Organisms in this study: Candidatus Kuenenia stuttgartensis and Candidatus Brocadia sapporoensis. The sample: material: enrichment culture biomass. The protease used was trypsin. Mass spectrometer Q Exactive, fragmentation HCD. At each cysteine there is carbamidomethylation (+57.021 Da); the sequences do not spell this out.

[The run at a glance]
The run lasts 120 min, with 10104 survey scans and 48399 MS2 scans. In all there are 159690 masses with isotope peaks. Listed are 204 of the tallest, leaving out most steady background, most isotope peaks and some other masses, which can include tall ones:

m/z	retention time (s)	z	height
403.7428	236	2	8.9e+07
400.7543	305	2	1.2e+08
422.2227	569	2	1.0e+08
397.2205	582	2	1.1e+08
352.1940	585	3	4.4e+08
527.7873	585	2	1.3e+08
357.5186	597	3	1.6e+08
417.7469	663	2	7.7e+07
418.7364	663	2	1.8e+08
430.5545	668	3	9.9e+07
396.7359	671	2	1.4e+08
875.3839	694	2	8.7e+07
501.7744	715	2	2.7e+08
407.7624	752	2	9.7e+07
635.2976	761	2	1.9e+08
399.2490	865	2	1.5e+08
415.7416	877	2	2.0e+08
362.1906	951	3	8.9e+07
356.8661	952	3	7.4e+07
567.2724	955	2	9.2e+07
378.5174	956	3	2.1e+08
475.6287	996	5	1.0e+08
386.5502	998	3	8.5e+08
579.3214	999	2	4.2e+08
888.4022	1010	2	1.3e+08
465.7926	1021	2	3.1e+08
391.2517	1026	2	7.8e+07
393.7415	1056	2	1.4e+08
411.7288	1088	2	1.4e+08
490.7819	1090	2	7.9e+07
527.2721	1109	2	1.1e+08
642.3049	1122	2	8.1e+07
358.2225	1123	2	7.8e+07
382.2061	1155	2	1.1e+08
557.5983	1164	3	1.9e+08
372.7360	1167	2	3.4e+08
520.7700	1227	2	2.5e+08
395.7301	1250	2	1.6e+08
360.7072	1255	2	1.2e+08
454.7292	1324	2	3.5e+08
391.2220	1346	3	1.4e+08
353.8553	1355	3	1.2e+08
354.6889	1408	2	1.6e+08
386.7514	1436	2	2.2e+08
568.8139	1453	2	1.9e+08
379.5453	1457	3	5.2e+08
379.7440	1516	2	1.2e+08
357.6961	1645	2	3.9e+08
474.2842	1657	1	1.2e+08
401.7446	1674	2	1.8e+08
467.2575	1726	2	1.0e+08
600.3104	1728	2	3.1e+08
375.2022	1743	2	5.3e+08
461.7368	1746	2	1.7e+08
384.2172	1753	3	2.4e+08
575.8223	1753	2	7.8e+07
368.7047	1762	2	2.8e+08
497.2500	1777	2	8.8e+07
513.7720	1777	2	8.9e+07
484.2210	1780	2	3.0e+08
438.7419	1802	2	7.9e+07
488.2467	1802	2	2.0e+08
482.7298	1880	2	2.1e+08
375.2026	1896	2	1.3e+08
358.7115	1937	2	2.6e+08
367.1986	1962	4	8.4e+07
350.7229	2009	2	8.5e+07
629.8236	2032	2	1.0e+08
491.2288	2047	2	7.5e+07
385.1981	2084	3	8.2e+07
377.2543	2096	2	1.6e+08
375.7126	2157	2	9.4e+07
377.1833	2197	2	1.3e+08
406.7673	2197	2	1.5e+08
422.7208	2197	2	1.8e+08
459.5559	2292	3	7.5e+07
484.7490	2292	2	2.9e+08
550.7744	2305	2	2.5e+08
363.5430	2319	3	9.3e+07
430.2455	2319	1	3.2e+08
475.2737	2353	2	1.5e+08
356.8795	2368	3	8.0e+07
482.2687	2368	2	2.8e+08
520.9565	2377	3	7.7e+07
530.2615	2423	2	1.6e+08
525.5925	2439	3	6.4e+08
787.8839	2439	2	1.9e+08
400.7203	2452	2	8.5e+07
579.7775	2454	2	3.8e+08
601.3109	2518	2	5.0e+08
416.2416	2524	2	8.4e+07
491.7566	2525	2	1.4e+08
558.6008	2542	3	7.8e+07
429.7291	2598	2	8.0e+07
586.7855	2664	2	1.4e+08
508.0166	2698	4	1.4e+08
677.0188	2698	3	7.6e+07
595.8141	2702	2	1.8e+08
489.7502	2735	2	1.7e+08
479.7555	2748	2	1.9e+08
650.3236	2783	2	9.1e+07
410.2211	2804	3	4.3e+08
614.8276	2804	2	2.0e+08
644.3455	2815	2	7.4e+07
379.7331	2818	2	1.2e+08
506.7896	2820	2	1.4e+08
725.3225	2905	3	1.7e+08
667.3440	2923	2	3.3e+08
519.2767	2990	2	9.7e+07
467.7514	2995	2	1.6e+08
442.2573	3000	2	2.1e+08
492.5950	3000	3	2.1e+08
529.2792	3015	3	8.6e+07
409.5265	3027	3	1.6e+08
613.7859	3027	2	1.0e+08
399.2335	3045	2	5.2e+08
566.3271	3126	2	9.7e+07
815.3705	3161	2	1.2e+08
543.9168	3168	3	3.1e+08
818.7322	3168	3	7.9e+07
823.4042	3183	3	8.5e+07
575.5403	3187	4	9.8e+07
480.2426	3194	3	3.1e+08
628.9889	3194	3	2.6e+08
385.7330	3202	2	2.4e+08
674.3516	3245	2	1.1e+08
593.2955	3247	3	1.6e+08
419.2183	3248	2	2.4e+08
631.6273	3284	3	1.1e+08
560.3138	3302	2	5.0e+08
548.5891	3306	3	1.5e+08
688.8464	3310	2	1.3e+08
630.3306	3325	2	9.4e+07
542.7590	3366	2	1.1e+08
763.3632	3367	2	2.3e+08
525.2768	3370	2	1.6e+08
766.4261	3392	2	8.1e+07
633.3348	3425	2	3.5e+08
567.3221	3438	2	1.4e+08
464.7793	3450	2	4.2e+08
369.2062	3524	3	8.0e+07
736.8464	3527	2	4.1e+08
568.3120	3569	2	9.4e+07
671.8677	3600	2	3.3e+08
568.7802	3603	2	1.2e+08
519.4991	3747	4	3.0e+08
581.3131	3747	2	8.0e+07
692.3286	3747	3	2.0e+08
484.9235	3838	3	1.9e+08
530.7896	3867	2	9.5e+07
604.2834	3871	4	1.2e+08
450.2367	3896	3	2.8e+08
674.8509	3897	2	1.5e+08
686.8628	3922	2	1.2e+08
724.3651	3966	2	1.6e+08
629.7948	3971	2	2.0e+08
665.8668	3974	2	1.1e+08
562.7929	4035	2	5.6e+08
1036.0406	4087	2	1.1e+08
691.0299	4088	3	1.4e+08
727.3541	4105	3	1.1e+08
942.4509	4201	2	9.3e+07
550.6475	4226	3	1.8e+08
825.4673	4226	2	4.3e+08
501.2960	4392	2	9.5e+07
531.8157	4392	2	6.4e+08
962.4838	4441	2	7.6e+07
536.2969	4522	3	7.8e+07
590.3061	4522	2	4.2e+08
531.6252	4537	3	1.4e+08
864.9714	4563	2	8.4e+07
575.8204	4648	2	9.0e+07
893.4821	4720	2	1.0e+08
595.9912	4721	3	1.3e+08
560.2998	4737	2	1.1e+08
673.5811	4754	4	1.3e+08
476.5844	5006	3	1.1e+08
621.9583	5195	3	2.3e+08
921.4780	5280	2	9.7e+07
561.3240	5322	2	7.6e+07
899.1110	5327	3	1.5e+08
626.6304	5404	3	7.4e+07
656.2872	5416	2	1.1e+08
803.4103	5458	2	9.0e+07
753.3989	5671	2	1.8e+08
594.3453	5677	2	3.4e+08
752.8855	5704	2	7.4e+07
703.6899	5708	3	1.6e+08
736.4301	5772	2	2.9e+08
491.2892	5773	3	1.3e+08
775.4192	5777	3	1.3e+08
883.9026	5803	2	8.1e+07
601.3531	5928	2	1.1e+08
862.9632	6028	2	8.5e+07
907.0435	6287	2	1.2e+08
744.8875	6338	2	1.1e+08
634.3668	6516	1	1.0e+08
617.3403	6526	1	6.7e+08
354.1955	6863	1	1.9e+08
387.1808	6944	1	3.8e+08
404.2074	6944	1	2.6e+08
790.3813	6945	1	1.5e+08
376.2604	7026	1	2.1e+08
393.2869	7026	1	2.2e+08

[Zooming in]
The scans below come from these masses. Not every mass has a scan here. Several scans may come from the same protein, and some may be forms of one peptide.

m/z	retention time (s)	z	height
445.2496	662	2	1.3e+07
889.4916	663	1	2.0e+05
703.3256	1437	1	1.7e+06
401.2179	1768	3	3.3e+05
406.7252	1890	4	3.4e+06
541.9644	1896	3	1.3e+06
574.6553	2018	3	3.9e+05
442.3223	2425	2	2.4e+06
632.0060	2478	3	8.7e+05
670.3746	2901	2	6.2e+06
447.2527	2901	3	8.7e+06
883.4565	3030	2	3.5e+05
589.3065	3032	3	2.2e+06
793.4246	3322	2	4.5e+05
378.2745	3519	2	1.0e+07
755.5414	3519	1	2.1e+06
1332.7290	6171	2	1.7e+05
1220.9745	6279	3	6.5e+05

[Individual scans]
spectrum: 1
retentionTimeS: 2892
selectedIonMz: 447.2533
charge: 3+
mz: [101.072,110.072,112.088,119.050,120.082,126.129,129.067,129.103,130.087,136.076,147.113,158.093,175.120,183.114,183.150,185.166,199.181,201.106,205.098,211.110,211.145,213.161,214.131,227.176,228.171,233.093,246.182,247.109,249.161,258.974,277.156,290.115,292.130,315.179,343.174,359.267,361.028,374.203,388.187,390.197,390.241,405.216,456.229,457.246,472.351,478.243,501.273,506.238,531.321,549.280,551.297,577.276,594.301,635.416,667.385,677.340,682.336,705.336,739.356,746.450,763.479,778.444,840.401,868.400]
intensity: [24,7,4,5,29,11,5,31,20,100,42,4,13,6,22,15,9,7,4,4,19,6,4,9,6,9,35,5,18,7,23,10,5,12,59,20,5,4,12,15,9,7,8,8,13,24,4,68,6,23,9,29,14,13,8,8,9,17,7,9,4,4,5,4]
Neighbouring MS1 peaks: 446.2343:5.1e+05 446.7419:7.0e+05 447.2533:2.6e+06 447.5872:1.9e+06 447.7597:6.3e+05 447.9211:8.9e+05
Marked peaks: 101.072 (Imm-Q); 112.088 (Imm-R-NH3); 129.103 (y1-H2O+); 130.087 (y1-NH3+); 136.076 (Imm-Y); 147.113 (y1+); 185.166 (IV-CO internal); 199.181 (II-CO internal); 213.161 (IV internal); 214.131 (b2+); 227.176 (II internal); 228.171 (y2-H2O+); 246.182 (y2+); 249.161 (YI-CO internal); 277.156 (YI internal); 292.130 (QY internal); 315.179 (a3+); 343.174 (b3+); 359.267 (y3+); 390.241 (YII internal); 405.216 (QYI internal); 472.351 (y4+); 478.243 (a4+); 506.238 (b4+); 549.280 (a5+); 577.276 (b5+); 635.416 (y5+); 677.340 (a6+); 705.336 (b6+); 746.450 (y6-NH3+); 763.479 (y6+); 840.401 (a7+); 868.400 (b7+)
Proposed peptides:
  RGEYAQYIIVK [confident]

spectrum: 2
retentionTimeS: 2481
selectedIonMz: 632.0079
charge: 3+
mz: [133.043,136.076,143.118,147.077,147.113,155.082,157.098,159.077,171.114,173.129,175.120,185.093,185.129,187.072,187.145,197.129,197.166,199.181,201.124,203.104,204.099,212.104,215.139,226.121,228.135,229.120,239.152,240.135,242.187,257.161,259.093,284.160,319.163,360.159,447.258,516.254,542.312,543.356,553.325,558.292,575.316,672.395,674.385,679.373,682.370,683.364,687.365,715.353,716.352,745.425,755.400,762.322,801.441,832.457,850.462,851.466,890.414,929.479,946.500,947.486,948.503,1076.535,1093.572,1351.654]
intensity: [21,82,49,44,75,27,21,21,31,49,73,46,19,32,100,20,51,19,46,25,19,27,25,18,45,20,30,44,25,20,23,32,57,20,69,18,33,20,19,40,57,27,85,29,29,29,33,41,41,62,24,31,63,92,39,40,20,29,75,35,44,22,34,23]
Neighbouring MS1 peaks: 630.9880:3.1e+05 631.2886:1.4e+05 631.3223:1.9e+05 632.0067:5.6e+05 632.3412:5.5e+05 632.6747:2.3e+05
Marked peaks: 147.113 (y1+); 242.187 (b2+); 319.163 (y3+); 447.258 (y4+); 543.356 (b5+); 558.292 (y5-NH3+); 575.316 (y5+); 672.395 (b6+); 674.385 (y6+); 745.425 (y7+); 801.441 (b7+); 832.457 (y8+); 929.479 (y9-NH3+); 946.500 (y9+); 948.503 (b8+); 1076.535 (y10-NH3+); 1093.572 (y10+); 1351.654 (y12+)
Proposed peptides:
  KITTVEEFNSAVQKGDK [confident]
Another precursor seems to contribute: NAREPFPNNPAEQLHR (3+, m/z 630.66): 175.120 (y1+); 553.325 (y4+); 682.370 (y5+); 715.353 (b6+); 850.462 (y7+)

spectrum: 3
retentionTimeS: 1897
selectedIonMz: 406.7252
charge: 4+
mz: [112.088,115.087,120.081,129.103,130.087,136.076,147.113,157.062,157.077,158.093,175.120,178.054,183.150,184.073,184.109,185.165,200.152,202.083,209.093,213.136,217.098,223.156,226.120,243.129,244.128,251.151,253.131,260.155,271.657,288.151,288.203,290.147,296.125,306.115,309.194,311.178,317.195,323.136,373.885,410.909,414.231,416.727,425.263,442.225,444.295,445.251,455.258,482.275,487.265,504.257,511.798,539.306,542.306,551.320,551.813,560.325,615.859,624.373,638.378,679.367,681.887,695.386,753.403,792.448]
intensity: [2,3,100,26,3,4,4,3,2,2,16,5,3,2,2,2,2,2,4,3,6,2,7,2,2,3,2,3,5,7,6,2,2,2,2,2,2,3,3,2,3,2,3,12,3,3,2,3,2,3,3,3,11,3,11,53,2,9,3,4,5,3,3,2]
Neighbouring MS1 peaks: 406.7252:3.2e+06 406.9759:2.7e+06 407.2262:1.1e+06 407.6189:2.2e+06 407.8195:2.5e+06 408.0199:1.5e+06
Marked peaks: 112.088 (Imm-R-NH3); 120.081 (Imm-F); 158.093 (y1-NH3+); 175.120 (y1+); 213.136 (y3++); 223.156 (HL-CO internal); 244.128 (DK internal); 251.151 (HL internal); 288.203 (y2+); 311.178 (y5-NH3++); 373.885 (y9+++); 425.263 (y3+); 455.258 (y7++); 482.275 (PIRD internal); 511.798 (y8++); 539.306 (y4+); 551.320 (y9-H2O++); 551.813 (y9-NH3++); 560.325 (y9++); 615.859 (y10-NH3++); 624.373 (y10++); 638.378 (y5+); 681.887 (y11++); 695.386 (PIRDVN internal); 753.403 (y6+)
Proposed peptides:
  FNDKPIRDVNHLR [confident]
Another precursor seems to contribute: RMPGVGEHQIHIHPQAAR (5+, m/z 407.62): 288.151 (b2+); 317.195 (y3+); 442.225 (b4+); 445.251 (y4+); 542.306 (y5+); 679.367 (y6+); 792.448 (y7+)

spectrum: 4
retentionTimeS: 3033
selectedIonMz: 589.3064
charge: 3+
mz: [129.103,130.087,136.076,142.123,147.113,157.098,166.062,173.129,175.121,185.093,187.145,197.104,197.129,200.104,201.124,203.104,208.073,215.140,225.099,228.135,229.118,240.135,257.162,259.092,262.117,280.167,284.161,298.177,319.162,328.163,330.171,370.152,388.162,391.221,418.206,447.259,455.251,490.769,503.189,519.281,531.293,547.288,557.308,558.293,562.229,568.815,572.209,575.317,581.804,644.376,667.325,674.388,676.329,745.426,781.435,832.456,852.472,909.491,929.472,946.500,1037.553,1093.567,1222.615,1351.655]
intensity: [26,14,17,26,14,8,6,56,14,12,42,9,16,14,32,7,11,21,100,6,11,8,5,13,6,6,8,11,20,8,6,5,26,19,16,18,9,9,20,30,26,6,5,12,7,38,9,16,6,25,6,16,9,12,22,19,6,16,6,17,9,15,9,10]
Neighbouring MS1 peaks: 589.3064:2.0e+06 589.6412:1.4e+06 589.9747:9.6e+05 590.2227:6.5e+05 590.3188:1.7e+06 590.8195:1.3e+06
Compared with scan 2, the neutral mass is about 128.10 Da lighter. The peaks in common include scan 2's y4+, y5+, y6+, y7+, y8+, y9+, y10+ and y12+.
Marked peaks: 129.103 (y1-H2O+); 130.087 (y1-NH3+); 147.113 (y1+); 187.145 (a2+); 197.129 (b2-H2O+); 215.140 (b2+); 298.177 (b3-H2O+); 319.162 (y3+); 447.259 (y4+); 547.288 (y10++); 557.308 (y5-H2O+); 558.293 (y5-NH3+); 575.317 (y5+); 667.325 (y12-H2O++); 674.388 (y6+); 676.329 (y12++); 745.426 (y7+); 832.456 (y8+); 929.472 (y9-NH3+); 946.500 (y9+); 1093.567 (y10+); 1222.615 (y11+); 1351.655 (y12+)
Proposed peptides:
  ITTVEEFNSAVQKGDK [confident]

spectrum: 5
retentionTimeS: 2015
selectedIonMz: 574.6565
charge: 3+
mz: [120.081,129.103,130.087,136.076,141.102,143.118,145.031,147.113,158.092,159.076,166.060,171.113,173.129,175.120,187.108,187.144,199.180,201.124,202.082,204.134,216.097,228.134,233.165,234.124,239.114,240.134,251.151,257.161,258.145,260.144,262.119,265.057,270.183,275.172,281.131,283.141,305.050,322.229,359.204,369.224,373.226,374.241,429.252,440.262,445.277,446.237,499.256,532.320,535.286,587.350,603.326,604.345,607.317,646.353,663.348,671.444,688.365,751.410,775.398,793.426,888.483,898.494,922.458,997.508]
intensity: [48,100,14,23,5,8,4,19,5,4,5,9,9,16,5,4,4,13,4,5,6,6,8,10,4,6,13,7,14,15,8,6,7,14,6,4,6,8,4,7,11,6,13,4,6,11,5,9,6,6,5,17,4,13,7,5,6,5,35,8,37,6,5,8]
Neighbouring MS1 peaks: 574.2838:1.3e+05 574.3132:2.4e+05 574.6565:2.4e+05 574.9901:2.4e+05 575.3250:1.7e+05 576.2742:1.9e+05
Marked peaks: 120.081 (Imm-F); 129.103 (b2++); 130.087 (y1-NH3+); 143.118 (AV-CO internal); 147.113 (y1+); 159.076 (SA internal); 171.113 (AV internal); 173.129 (TV-CO internal); 201.124 (TV internal); 202.082 (NS internal); 228.134 (VQ internal); 234.124 (FN-CO internal); 257.161 (y2-H2O+); 258.145 (y2-NH3+); 262.119 (FN internal); 275.172 (y2+); 374.241 (y3+); 445.277 (y4+); 646.353 (y6+); 671.444 (b6+); 793.426 (y7+); 922.458 (y8+)
Proposed peptides:
  KKITTVEEFNSAVQK [confident]

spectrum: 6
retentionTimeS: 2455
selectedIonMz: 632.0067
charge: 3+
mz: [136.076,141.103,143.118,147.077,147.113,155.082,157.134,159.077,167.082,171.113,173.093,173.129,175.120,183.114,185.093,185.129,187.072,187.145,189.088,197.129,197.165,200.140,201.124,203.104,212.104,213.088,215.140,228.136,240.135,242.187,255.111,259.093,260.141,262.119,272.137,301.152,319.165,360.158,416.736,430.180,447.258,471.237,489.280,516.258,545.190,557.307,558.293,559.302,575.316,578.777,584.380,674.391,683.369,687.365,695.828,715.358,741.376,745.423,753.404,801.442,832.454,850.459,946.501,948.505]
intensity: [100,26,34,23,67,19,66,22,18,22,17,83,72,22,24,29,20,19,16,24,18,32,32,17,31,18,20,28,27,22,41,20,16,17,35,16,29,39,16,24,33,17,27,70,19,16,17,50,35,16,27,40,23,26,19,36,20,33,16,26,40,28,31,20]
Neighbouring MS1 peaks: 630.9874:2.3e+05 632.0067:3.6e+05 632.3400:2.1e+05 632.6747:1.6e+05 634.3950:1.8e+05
Same precursor as scan 2 and at about the same time. Shared peaks include that scan's y1+, y3+, y4+, y5+, y6+, y7+, y8+ and y9+.
Marked peaks: 147.113 (y1+); 242.187 (b2+); 301.152 (y3-H2O+); 319.165 (y3+); 416.736 (y8++); 447.258 (y4+); 557.307 (y5-H2O+); 558.293 (y5-NH3+); 575.316 (y5+); 674.391 (y6+); 745.423 (y7+); 801.442 (b7+); 832.454 (y8+); 946.501 (y9+); 948.505 (b8+)
Proposed peptides:
  KITTVEEFNSAVQKGDK [confident]
Another precursor seems to contribute: NAREPFPNNPAEQLHR (3+, m/z 630.66): 175.120 (y1+); 471.237 (b4+); 715.358 (b6+); 753.404 (y6+); 850.459 (y7+)

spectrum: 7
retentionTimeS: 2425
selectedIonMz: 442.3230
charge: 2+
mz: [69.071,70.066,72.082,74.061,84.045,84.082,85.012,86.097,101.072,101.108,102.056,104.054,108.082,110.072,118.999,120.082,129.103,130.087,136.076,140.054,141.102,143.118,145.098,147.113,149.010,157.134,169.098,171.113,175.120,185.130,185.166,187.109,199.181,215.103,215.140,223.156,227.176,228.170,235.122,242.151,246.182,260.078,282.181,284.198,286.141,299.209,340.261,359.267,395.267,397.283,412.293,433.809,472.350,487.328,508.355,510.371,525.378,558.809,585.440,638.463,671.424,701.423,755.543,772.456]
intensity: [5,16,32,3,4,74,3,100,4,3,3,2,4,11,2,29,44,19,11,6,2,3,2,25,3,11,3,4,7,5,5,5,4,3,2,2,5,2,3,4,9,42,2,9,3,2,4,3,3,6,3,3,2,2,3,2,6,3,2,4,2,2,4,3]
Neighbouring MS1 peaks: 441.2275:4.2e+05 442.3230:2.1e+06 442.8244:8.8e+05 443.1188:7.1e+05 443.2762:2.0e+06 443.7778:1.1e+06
Marked peaks: 72.082 (Imm-V); 84.082 (Imm-K-NH3); 86.097 (Imm-L/I); 101.108 (a1+); 129.103 (y1-H2O+); 130.087 (y1-NH3+); 147.113 (y1+); 169.098 (b2-NH3+); 228.170 (y2-H2O+); 246.182 (y2+); 282.181 (b3-NH3+); 284.198 (GIL internal); 299.209 (b3+); 340.261 (ILL internal); 359.267 (y3+); 395.267 (b4-NH3+); 397.283 (GILL internal); 412.293 (b4+); 433.809 (precursor-NH3++); 472.350 (y4+); 508.355 (b5-NH3+); 525.378 (b5+); 585.440 (y5+); 638.463 (b6+); 755.543 (y7+)
Proposed peptides:
  KGILLLVK [confident]

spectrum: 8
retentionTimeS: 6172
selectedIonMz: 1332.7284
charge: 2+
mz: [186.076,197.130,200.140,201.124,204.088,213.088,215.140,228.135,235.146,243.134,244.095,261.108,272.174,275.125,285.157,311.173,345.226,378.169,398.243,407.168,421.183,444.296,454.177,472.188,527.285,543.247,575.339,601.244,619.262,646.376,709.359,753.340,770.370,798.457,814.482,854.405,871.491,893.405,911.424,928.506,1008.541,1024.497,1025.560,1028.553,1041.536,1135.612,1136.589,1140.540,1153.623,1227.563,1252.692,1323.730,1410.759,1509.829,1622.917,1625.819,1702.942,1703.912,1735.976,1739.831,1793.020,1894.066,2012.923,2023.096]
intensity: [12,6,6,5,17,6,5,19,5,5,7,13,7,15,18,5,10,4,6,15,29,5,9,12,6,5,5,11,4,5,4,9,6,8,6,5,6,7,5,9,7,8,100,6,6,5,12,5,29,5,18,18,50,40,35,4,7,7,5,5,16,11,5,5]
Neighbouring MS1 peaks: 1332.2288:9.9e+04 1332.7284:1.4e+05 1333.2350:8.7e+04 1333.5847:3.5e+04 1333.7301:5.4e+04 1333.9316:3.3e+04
Marked peaks: 200.140 (a2+); 215.140 (LE-CO internal); 228.135 (b2+); 243.134 (LE internal); 244.095 (EN internal); 285.157 (b3+); 345.226 (y3+); 398.243 (b4+); 444.296 (y4+); 527.285 (b5+); 575.339 (y5+); 646.376 (y6+); 753.340 (b7-NH3+); 770.370 (b7+); 871.491 (y9+); 911.424 (b9-NH3+); 928.506 (y10+); 1008.541 (y11-NH3+); 1024.497 (b10-NH3+); 1025.560 (y11+); 1041.536 (b10+); 1136.589 (b11-H2O+); 1153.623 (y12+); 1252.692 (y13+); 1323.730 (y14+); 1410.759 (y15+); 1509.829 (y16+); 1622.917 (y17+); 1793.020 (y19+); 1894.066 (y20+); 2023.096 (y21+)
Proposed peptides:
  NLGLENETGIIVSAVQPGGPAAMVGIR isolated at M+1 [confident]

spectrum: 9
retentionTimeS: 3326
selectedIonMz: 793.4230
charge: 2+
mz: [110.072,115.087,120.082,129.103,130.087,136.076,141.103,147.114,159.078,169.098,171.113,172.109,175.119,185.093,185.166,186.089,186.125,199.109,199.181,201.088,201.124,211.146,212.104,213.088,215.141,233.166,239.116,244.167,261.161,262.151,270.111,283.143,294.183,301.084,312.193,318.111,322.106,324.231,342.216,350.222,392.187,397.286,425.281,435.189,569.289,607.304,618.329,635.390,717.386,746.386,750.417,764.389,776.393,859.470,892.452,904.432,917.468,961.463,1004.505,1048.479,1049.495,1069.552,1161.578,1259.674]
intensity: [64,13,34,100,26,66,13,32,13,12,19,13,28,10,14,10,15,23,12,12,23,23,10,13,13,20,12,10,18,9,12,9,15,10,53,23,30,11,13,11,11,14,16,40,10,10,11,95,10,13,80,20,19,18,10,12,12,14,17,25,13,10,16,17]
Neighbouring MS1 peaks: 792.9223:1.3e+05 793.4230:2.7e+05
Marked peaks: none
Proposed peptides: no peptide assigned

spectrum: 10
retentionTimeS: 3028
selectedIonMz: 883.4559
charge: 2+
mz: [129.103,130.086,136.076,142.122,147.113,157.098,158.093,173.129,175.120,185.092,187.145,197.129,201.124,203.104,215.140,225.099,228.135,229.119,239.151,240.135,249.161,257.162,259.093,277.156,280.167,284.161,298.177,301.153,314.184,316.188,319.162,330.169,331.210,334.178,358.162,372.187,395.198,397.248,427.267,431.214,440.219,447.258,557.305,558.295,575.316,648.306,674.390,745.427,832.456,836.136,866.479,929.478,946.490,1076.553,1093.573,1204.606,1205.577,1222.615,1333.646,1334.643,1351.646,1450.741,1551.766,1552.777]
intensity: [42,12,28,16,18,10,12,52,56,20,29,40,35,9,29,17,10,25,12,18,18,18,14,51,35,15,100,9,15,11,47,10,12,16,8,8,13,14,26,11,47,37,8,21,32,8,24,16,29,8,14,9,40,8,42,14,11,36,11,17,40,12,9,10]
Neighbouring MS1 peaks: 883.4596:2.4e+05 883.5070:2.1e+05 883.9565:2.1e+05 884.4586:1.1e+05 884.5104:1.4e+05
Same neutral mass as scan 4, in a different charge state and at about the same time. Shared peaks include that scan's y5+, y6+, y7+, y8+, y9+, y10+, y11+ and y12+.
Marked peaks: 129.103 (y1-H2O+); 130.086 (y1-NH3+); 147.113 (y1+); 173.129 (TV-CO internal); 185.092 (TT-H2O internal); 187.145 (a2+); 197.129 (b2-H2O+); 201.124 (TV internal); 203.104 (TT internal); 215.140 (b2+); 228.135 (VQ internal); 229.119 (VE internal); 257.162 (QK internal); 259.093 (EE internal); 298.177 (b3-H2O+); 301.153 (y3-H2O+); 314.184 (QKG internal); 316.188 (b3+); 319.162 (y3+); 330.169 (TVE internal); 358.162 (VEE internal); 372.187 (NSAV internal); 397.248 (b4-H2O+); 427.267 (AVQK internal); 431.214 (TTVE internal); 447.258 (y4+); 557.305 (y5-H2O+); 558.295 (y5-NH3+); 575.316 (y5+); 674.390 (y6+); 745.427 (y7+); 832.456 (y8+); 929.478 (y9-NH3+); 946.490 (y9+); 1076.553 (y10-NH3+); 1093.573 (y10+); 1204.606 (y11-H2O+); 1205.577 (y11-NH3+); 1222.615 (y11+); 1333.646 (y12-H2O+); 1334.643 (y12-NH3+); 1351.646 (y12+); 1450.741 (y13+); 1551.766 (y14+); 1552.777 (y14+ isotope)
Proposed peptides:
  ITTVEEFNSAVQKGDK [confident]

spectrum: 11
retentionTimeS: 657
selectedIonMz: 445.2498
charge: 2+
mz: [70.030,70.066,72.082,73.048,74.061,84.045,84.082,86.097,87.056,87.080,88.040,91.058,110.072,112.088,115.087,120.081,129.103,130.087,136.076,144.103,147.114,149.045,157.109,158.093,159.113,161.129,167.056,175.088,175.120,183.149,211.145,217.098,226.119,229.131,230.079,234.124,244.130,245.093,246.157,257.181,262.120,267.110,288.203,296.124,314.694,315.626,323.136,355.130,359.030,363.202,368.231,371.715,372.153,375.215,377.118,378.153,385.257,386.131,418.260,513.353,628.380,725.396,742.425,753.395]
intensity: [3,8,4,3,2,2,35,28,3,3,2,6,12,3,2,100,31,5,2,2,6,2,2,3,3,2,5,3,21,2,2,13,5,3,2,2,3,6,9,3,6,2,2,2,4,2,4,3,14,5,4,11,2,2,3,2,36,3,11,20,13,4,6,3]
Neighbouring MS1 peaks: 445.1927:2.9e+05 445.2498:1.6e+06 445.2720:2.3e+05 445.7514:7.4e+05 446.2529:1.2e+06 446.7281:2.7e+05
Relative to scan 3, the neutral mass is about 734.39 Da lighter. Shared peaks include that scan's y1+ and y2+. Moved by the same mass, divided by the ion's charge: scan 3's y10++ to 257.181 (y4++ here), y11++ to 314.694 (y5++ here).
Marked peaks: 70.066 (Imm-P); 84.082 (Imm-K-NH3); 86.097 (Imm-L/I); 87.056 (Imm-N); 88.040 (Imm-D); 112.088 (Imm-R-NH3); 120.081 (Imm-F); 157.109 (y1-H2O+); 158.093 (y1-NH3+); 175.120 (y1+); 183.149 (PI-CO internal); 211.145 (PI internal); 230.079 (ND internal); 234.124 (a2+); 244.130 (DK internal); 245.093 (b2-NH3+); 257.181 (y4++); 262.120 (b2+); 288.203 (y2+); 314.694 (y5++); 363.202 (y6-NH3++); 368.231 (y3-NH3+); 371.715 (y6++); 385.257 (y3+); 513.353 (y4+); 628.380 (y5+); 725.396 (y6-NH3+); 742.425 (y6+)
Proposed peptides:
  FNDKPIR [confident]

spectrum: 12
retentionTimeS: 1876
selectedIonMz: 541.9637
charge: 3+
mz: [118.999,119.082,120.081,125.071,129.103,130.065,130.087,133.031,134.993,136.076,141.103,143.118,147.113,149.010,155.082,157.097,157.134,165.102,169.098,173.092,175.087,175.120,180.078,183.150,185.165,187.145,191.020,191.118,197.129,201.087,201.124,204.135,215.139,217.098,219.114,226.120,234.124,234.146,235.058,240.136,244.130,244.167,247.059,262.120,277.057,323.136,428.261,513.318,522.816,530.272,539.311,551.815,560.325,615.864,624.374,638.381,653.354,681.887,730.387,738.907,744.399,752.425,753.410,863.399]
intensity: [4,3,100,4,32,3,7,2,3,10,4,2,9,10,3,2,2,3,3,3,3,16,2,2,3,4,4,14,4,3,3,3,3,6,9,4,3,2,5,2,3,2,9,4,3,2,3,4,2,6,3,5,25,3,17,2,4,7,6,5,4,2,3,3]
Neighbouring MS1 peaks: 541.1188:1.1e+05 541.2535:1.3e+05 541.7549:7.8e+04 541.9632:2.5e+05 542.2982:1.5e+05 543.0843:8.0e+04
Same neutral mass as scan 3, in a different charge state and at about the same time. The peaks in common include scan 3's y1+, y4+, y5+, y6+, y9++, y10++ and y11++.
Marked peaks: 120.081 (Imm-F); 175.120 (y1+); 234.124 (a2+); 244.130 (DK internal); 262.120 (b2+); 539.311 (y4+); 551.815 (y9-NH3++); 560.325 (y9++); 615.864 (y10-NH3++); 624.374 (y10++); 638.381 (y5+); 681.887 (y11++); 730.387 (y12-NH3++); 738.907 (y12++); 753.410 (y6+)
Proposed peptides:
  FNDKPIRDVNHLR [confident]

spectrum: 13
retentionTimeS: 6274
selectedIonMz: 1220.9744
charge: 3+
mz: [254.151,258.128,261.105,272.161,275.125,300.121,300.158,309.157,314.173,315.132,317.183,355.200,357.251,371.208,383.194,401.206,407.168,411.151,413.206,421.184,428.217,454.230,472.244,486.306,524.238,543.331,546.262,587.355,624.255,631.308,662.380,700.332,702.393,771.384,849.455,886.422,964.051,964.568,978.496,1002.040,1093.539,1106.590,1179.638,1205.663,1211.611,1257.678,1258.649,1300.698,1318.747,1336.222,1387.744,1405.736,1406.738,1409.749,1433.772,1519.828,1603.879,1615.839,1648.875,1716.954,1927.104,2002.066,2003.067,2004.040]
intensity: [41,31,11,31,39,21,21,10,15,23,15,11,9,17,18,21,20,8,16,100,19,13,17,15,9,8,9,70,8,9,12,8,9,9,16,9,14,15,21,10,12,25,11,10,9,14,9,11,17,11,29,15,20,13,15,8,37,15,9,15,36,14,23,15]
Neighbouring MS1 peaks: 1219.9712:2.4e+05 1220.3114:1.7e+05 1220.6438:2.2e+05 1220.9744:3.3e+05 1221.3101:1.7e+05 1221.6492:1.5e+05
Marked peaks: 272.161 (a3+); 300.158 (b3+); 428.217 (b4+); 1257.678 (y24++); 2004.040 (y18+)
Proposed peptides:
  IGEQPSDLFASAPAGTLPEKELGM[Oxidation]TVQNITSEIAK isolated at M+2 [unlikely]

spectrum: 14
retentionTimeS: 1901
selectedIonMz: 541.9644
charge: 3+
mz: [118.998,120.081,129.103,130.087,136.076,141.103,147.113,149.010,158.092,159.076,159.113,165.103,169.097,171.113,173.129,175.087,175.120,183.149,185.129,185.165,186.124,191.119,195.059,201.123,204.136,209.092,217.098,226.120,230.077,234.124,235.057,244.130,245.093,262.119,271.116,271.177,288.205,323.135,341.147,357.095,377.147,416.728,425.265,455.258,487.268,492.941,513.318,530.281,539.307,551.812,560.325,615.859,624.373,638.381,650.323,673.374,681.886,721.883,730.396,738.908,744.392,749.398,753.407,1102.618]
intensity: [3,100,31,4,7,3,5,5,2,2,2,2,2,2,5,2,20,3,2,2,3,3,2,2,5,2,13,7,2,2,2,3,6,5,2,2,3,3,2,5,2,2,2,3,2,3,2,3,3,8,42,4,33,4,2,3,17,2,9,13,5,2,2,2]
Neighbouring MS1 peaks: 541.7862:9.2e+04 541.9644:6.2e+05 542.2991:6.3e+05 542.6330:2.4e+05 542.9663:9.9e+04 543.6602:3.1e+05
The same neutral mass as scan 3, at another charge and at about the same time. Recurring here: scan 3's y3+, y4+, y5+, y6+, y7++, y9++, y10++ and y11++.
Marked peaks: 120.081 (Imm-F); 158.092 (y1-NH3+); 175.120 (y1+); 230.077 (ND internal); 234.124 (a2+); 244.130 (DK internal); 245.093 (b2-NH3+); 262.119 (b2+); 271.177 (y2-NH3+); 288.205 (y2+); 377.147 (b3+); 425.265 (y3+); 455.258 (y7++); 492.941 (y12+++); 539.307 (y4+); 551.812 (y9-NH3++); 560.325 (y9++); 615.859 (y10-NH3++); 624.373 (y10++); 638.381 (y5+); 673.374 (y11-NH3++); 681.886 (y11++); 730.396 (y12-NH3++); 738.908 (y12++); 753.407 (y6+); 1102.618 (y9-NH3+)
Proposed peptides:
  FNDKPIRDVNHLR [confident]

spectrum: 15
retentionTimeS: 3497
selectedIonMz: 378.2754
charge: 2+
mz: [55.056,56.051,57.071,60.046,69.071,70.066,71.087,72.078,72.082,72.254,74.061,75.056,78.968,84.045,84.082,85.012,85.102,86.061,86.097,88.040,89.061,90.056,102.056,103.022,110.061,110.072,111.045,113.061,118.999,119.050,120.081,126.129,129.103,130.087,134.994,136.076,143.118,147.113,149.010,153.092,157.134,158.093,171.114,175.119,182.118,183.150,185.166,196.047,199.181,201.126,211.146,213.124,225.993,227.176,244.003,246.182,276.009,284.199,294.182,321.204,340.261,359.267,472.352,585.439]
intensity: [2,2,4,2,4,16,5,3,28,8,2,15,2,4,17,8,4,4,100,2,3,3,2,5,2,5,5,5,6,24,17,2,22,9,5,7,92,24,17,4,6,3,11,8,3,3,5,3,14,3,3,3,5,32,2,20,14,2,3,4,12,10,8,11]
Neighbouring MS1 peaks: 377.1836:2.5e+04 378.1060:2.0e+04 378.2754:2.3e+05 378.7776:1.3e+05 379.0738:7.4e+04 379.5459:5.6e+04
Compared with scan 7, the neutral mass is about 128.10 Da lighter. Recurring here: scan 7's y1+, y2+, y3+, y4+ and y5+. Moved by the same mass: scan 7's b3+ to 171.114 (b2+ here), b4+ to 284.199 (b3+ here).
Marked peaks: 72.082 (Imm-V); 84.082 (Imm-K-NH3); 86.097 (Imm-L/I); 129.103 (y1-H2O+); 130.087 (y1-NH3+); 143.118 (a2+); 147.113 (y1+); 171.114 (b2+); 199.181 (IL-CO internal); 227.176 (IL internal); 246.182 (y2+); 284.199 (b3+); 340.261 (ILL internal); 359.267 (y3+); 472.352 (y4+); 585.439 (y5+)
Proposed peptides:
  GILLLVK [probable]

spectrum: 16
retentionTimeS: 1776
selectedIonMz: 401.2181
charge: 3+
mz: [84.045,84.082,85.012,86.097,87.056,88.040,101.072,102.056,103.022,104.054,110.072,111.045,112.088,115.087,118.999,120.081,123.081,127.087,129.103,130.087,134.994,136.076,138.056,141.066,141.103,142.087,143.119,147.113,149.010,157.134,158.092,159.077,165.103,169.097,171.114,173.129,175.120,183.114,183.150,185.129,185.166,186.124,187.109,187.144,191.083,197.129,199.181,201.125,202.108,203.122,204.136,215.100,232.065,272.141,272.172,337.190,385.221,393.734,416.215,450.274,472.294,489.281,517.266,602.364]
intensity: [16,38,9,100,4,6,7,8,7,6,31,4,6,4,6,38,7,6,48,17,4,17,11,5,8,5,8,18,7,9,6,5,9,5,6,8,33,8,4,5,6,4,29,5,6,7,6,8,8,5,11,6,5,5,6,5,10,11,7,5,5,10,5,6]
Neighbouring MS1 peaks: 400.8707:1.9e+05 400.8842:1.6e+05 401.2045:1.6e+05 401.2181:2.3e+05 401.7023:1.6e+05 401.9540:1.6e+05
Marked peaks: 84.045 (Imm-E-H2O); 86.097 (Imm-L/I); 87.056 (Imm-N); 88.040 (Imm-D); 102.056 (a1+); 112.088 (Imm-R-NH3); 158.092 (y1-NH3+); 159.077 (a2+); 175.120 (y1+); 337.190 (y5++); 385.221 (y6-NH3++); 393.734 (y6++); 450.274 (y7++); 517.266 (y4+)
Proposed peptides:
  EGDIIREVNR isolated at M+1 [likely]

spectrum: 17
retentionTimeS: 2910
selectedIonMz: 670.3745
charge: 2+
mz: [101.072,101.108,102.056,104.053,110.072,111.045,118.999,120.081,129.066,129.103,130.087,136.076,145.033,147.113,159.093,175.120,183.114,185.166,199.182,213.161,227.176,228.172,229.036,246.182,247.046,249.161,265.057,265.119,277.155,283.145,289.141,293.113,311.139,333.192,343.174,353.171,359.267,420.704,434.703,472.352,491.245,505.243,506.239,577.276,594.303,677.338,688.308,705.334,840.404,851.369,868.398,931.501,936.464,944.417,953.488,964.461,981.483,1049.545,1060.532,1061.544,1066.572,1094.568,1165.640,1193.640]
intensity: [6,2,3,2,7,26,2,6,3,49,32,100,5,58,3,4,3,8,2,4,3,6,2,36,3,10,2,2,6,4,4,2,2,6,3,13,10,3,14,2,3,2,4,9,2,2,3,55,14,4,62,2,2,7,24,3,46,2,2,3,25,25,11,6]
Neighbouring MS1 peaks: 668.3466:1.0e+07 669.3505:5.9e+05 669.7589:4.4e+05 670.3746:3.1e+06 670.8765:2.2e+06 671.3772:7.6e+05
Same neutral mass as scan 1, in a different charge state and at about the same time. Recurring here: that scan's b4+, b5+, b6+, b7+, y1+, y2+, y3+ and y4+.
Marked peaks: 101.072 (Imm-Q); 101.108 (Imm-K); 102.056 (Imm-E); 129.103 (y1-H2O+); 130.087 (y1-NH3+); 136.076 (Imm-Y); 147.113 (y1+); 185.166 (IV-CO internal); 199.182 (II-CO internal); 213.161 (IV internal); 227.176 (II internal); 228.172 (y2-H2O+); 246.182 (y2+); 249.161 (YI-CO internal); 265.119 (EY-CO internal); 277.155 (YI internal); 289.141 (b5++); 293.113 (EY internal); 343.174 (b3+); 353.171 (b6++); 359.267 (y3+); 434.703 (b7++); 472.352 (y4+); 491.245 (b8++); 506.239 (b4+); 577.276 (b5+); 677.338 (a6+); 688.308 (b6-NH3+); 705.334 (b6+); 840.404 (a7+); 851.369 (b7-NH3+); 868.398 (b7+); 953.488 (a8+); 964.461 (b8-NH3+); 981.483 (b8+); 1066.572 (a9+); 1094.568 (b9+); 1165.640 (y10-H2O+); 1193.640 (b10+)
Proposed peptides:
  RGEYAQYIIVK [confident]

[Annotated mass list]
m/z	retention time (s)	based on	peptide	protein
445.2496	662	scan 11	FNDKPIR	degP
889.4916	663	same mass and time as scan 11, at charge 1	FNDKPIR	degP
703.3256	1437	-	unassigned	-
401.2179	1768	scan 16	EGDIIREVNR isolated at M+1 (uncertain)	degP, if the peptide is right
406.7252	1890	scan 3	FNDKPIRDVNHLR	degP
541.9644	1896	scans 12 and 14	FNDKPIRDVNHLR	degP
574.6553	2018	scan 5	KKITTVEEFNSAVQK	degP
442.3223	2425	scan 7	KGILLLVK	degP
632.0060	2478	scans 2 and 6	KITTVEEFNSAVQKGDK	degP
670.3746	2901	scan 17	RGEYAQYIIVK	degP
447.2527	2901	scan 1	RGEYAQYIIVK	degP
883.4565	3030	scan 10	ITTVEEFNSAVQKGDK	degP
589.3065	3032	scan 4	ITTVEEFNSAVQKGDK	degP
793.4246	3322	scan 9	unassigned	-
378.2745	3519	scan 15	GILLLVK	degP
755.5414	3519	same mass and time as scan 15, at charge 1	GILLLVK	degP
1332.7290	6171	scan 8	NLGLENETGIIVSAVQPGGPAAMVGIR isolated at M+1	degP
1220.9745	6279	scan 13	IGEQPSDLFASAPAGTLPEKELGM[Oxidation]TVQNITSEIAK isolated at M+2 (only a guess)	degP, if the peptide is right

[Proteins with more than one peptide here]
- Scans 1, 2, 3, 4, 5, 6, 7, 8, 10, 11, 12, 14, 15 and 17: 9 peptides of Probable periplasmic serine endoprotease DegP-like (degP, Q1Q2D9, Kuenenia stuttgartiensis). These scans cover residues 358-370, 434-460, 471-488 and 490-508 of its 512 residues. Scans 13 and 16 may belong here too.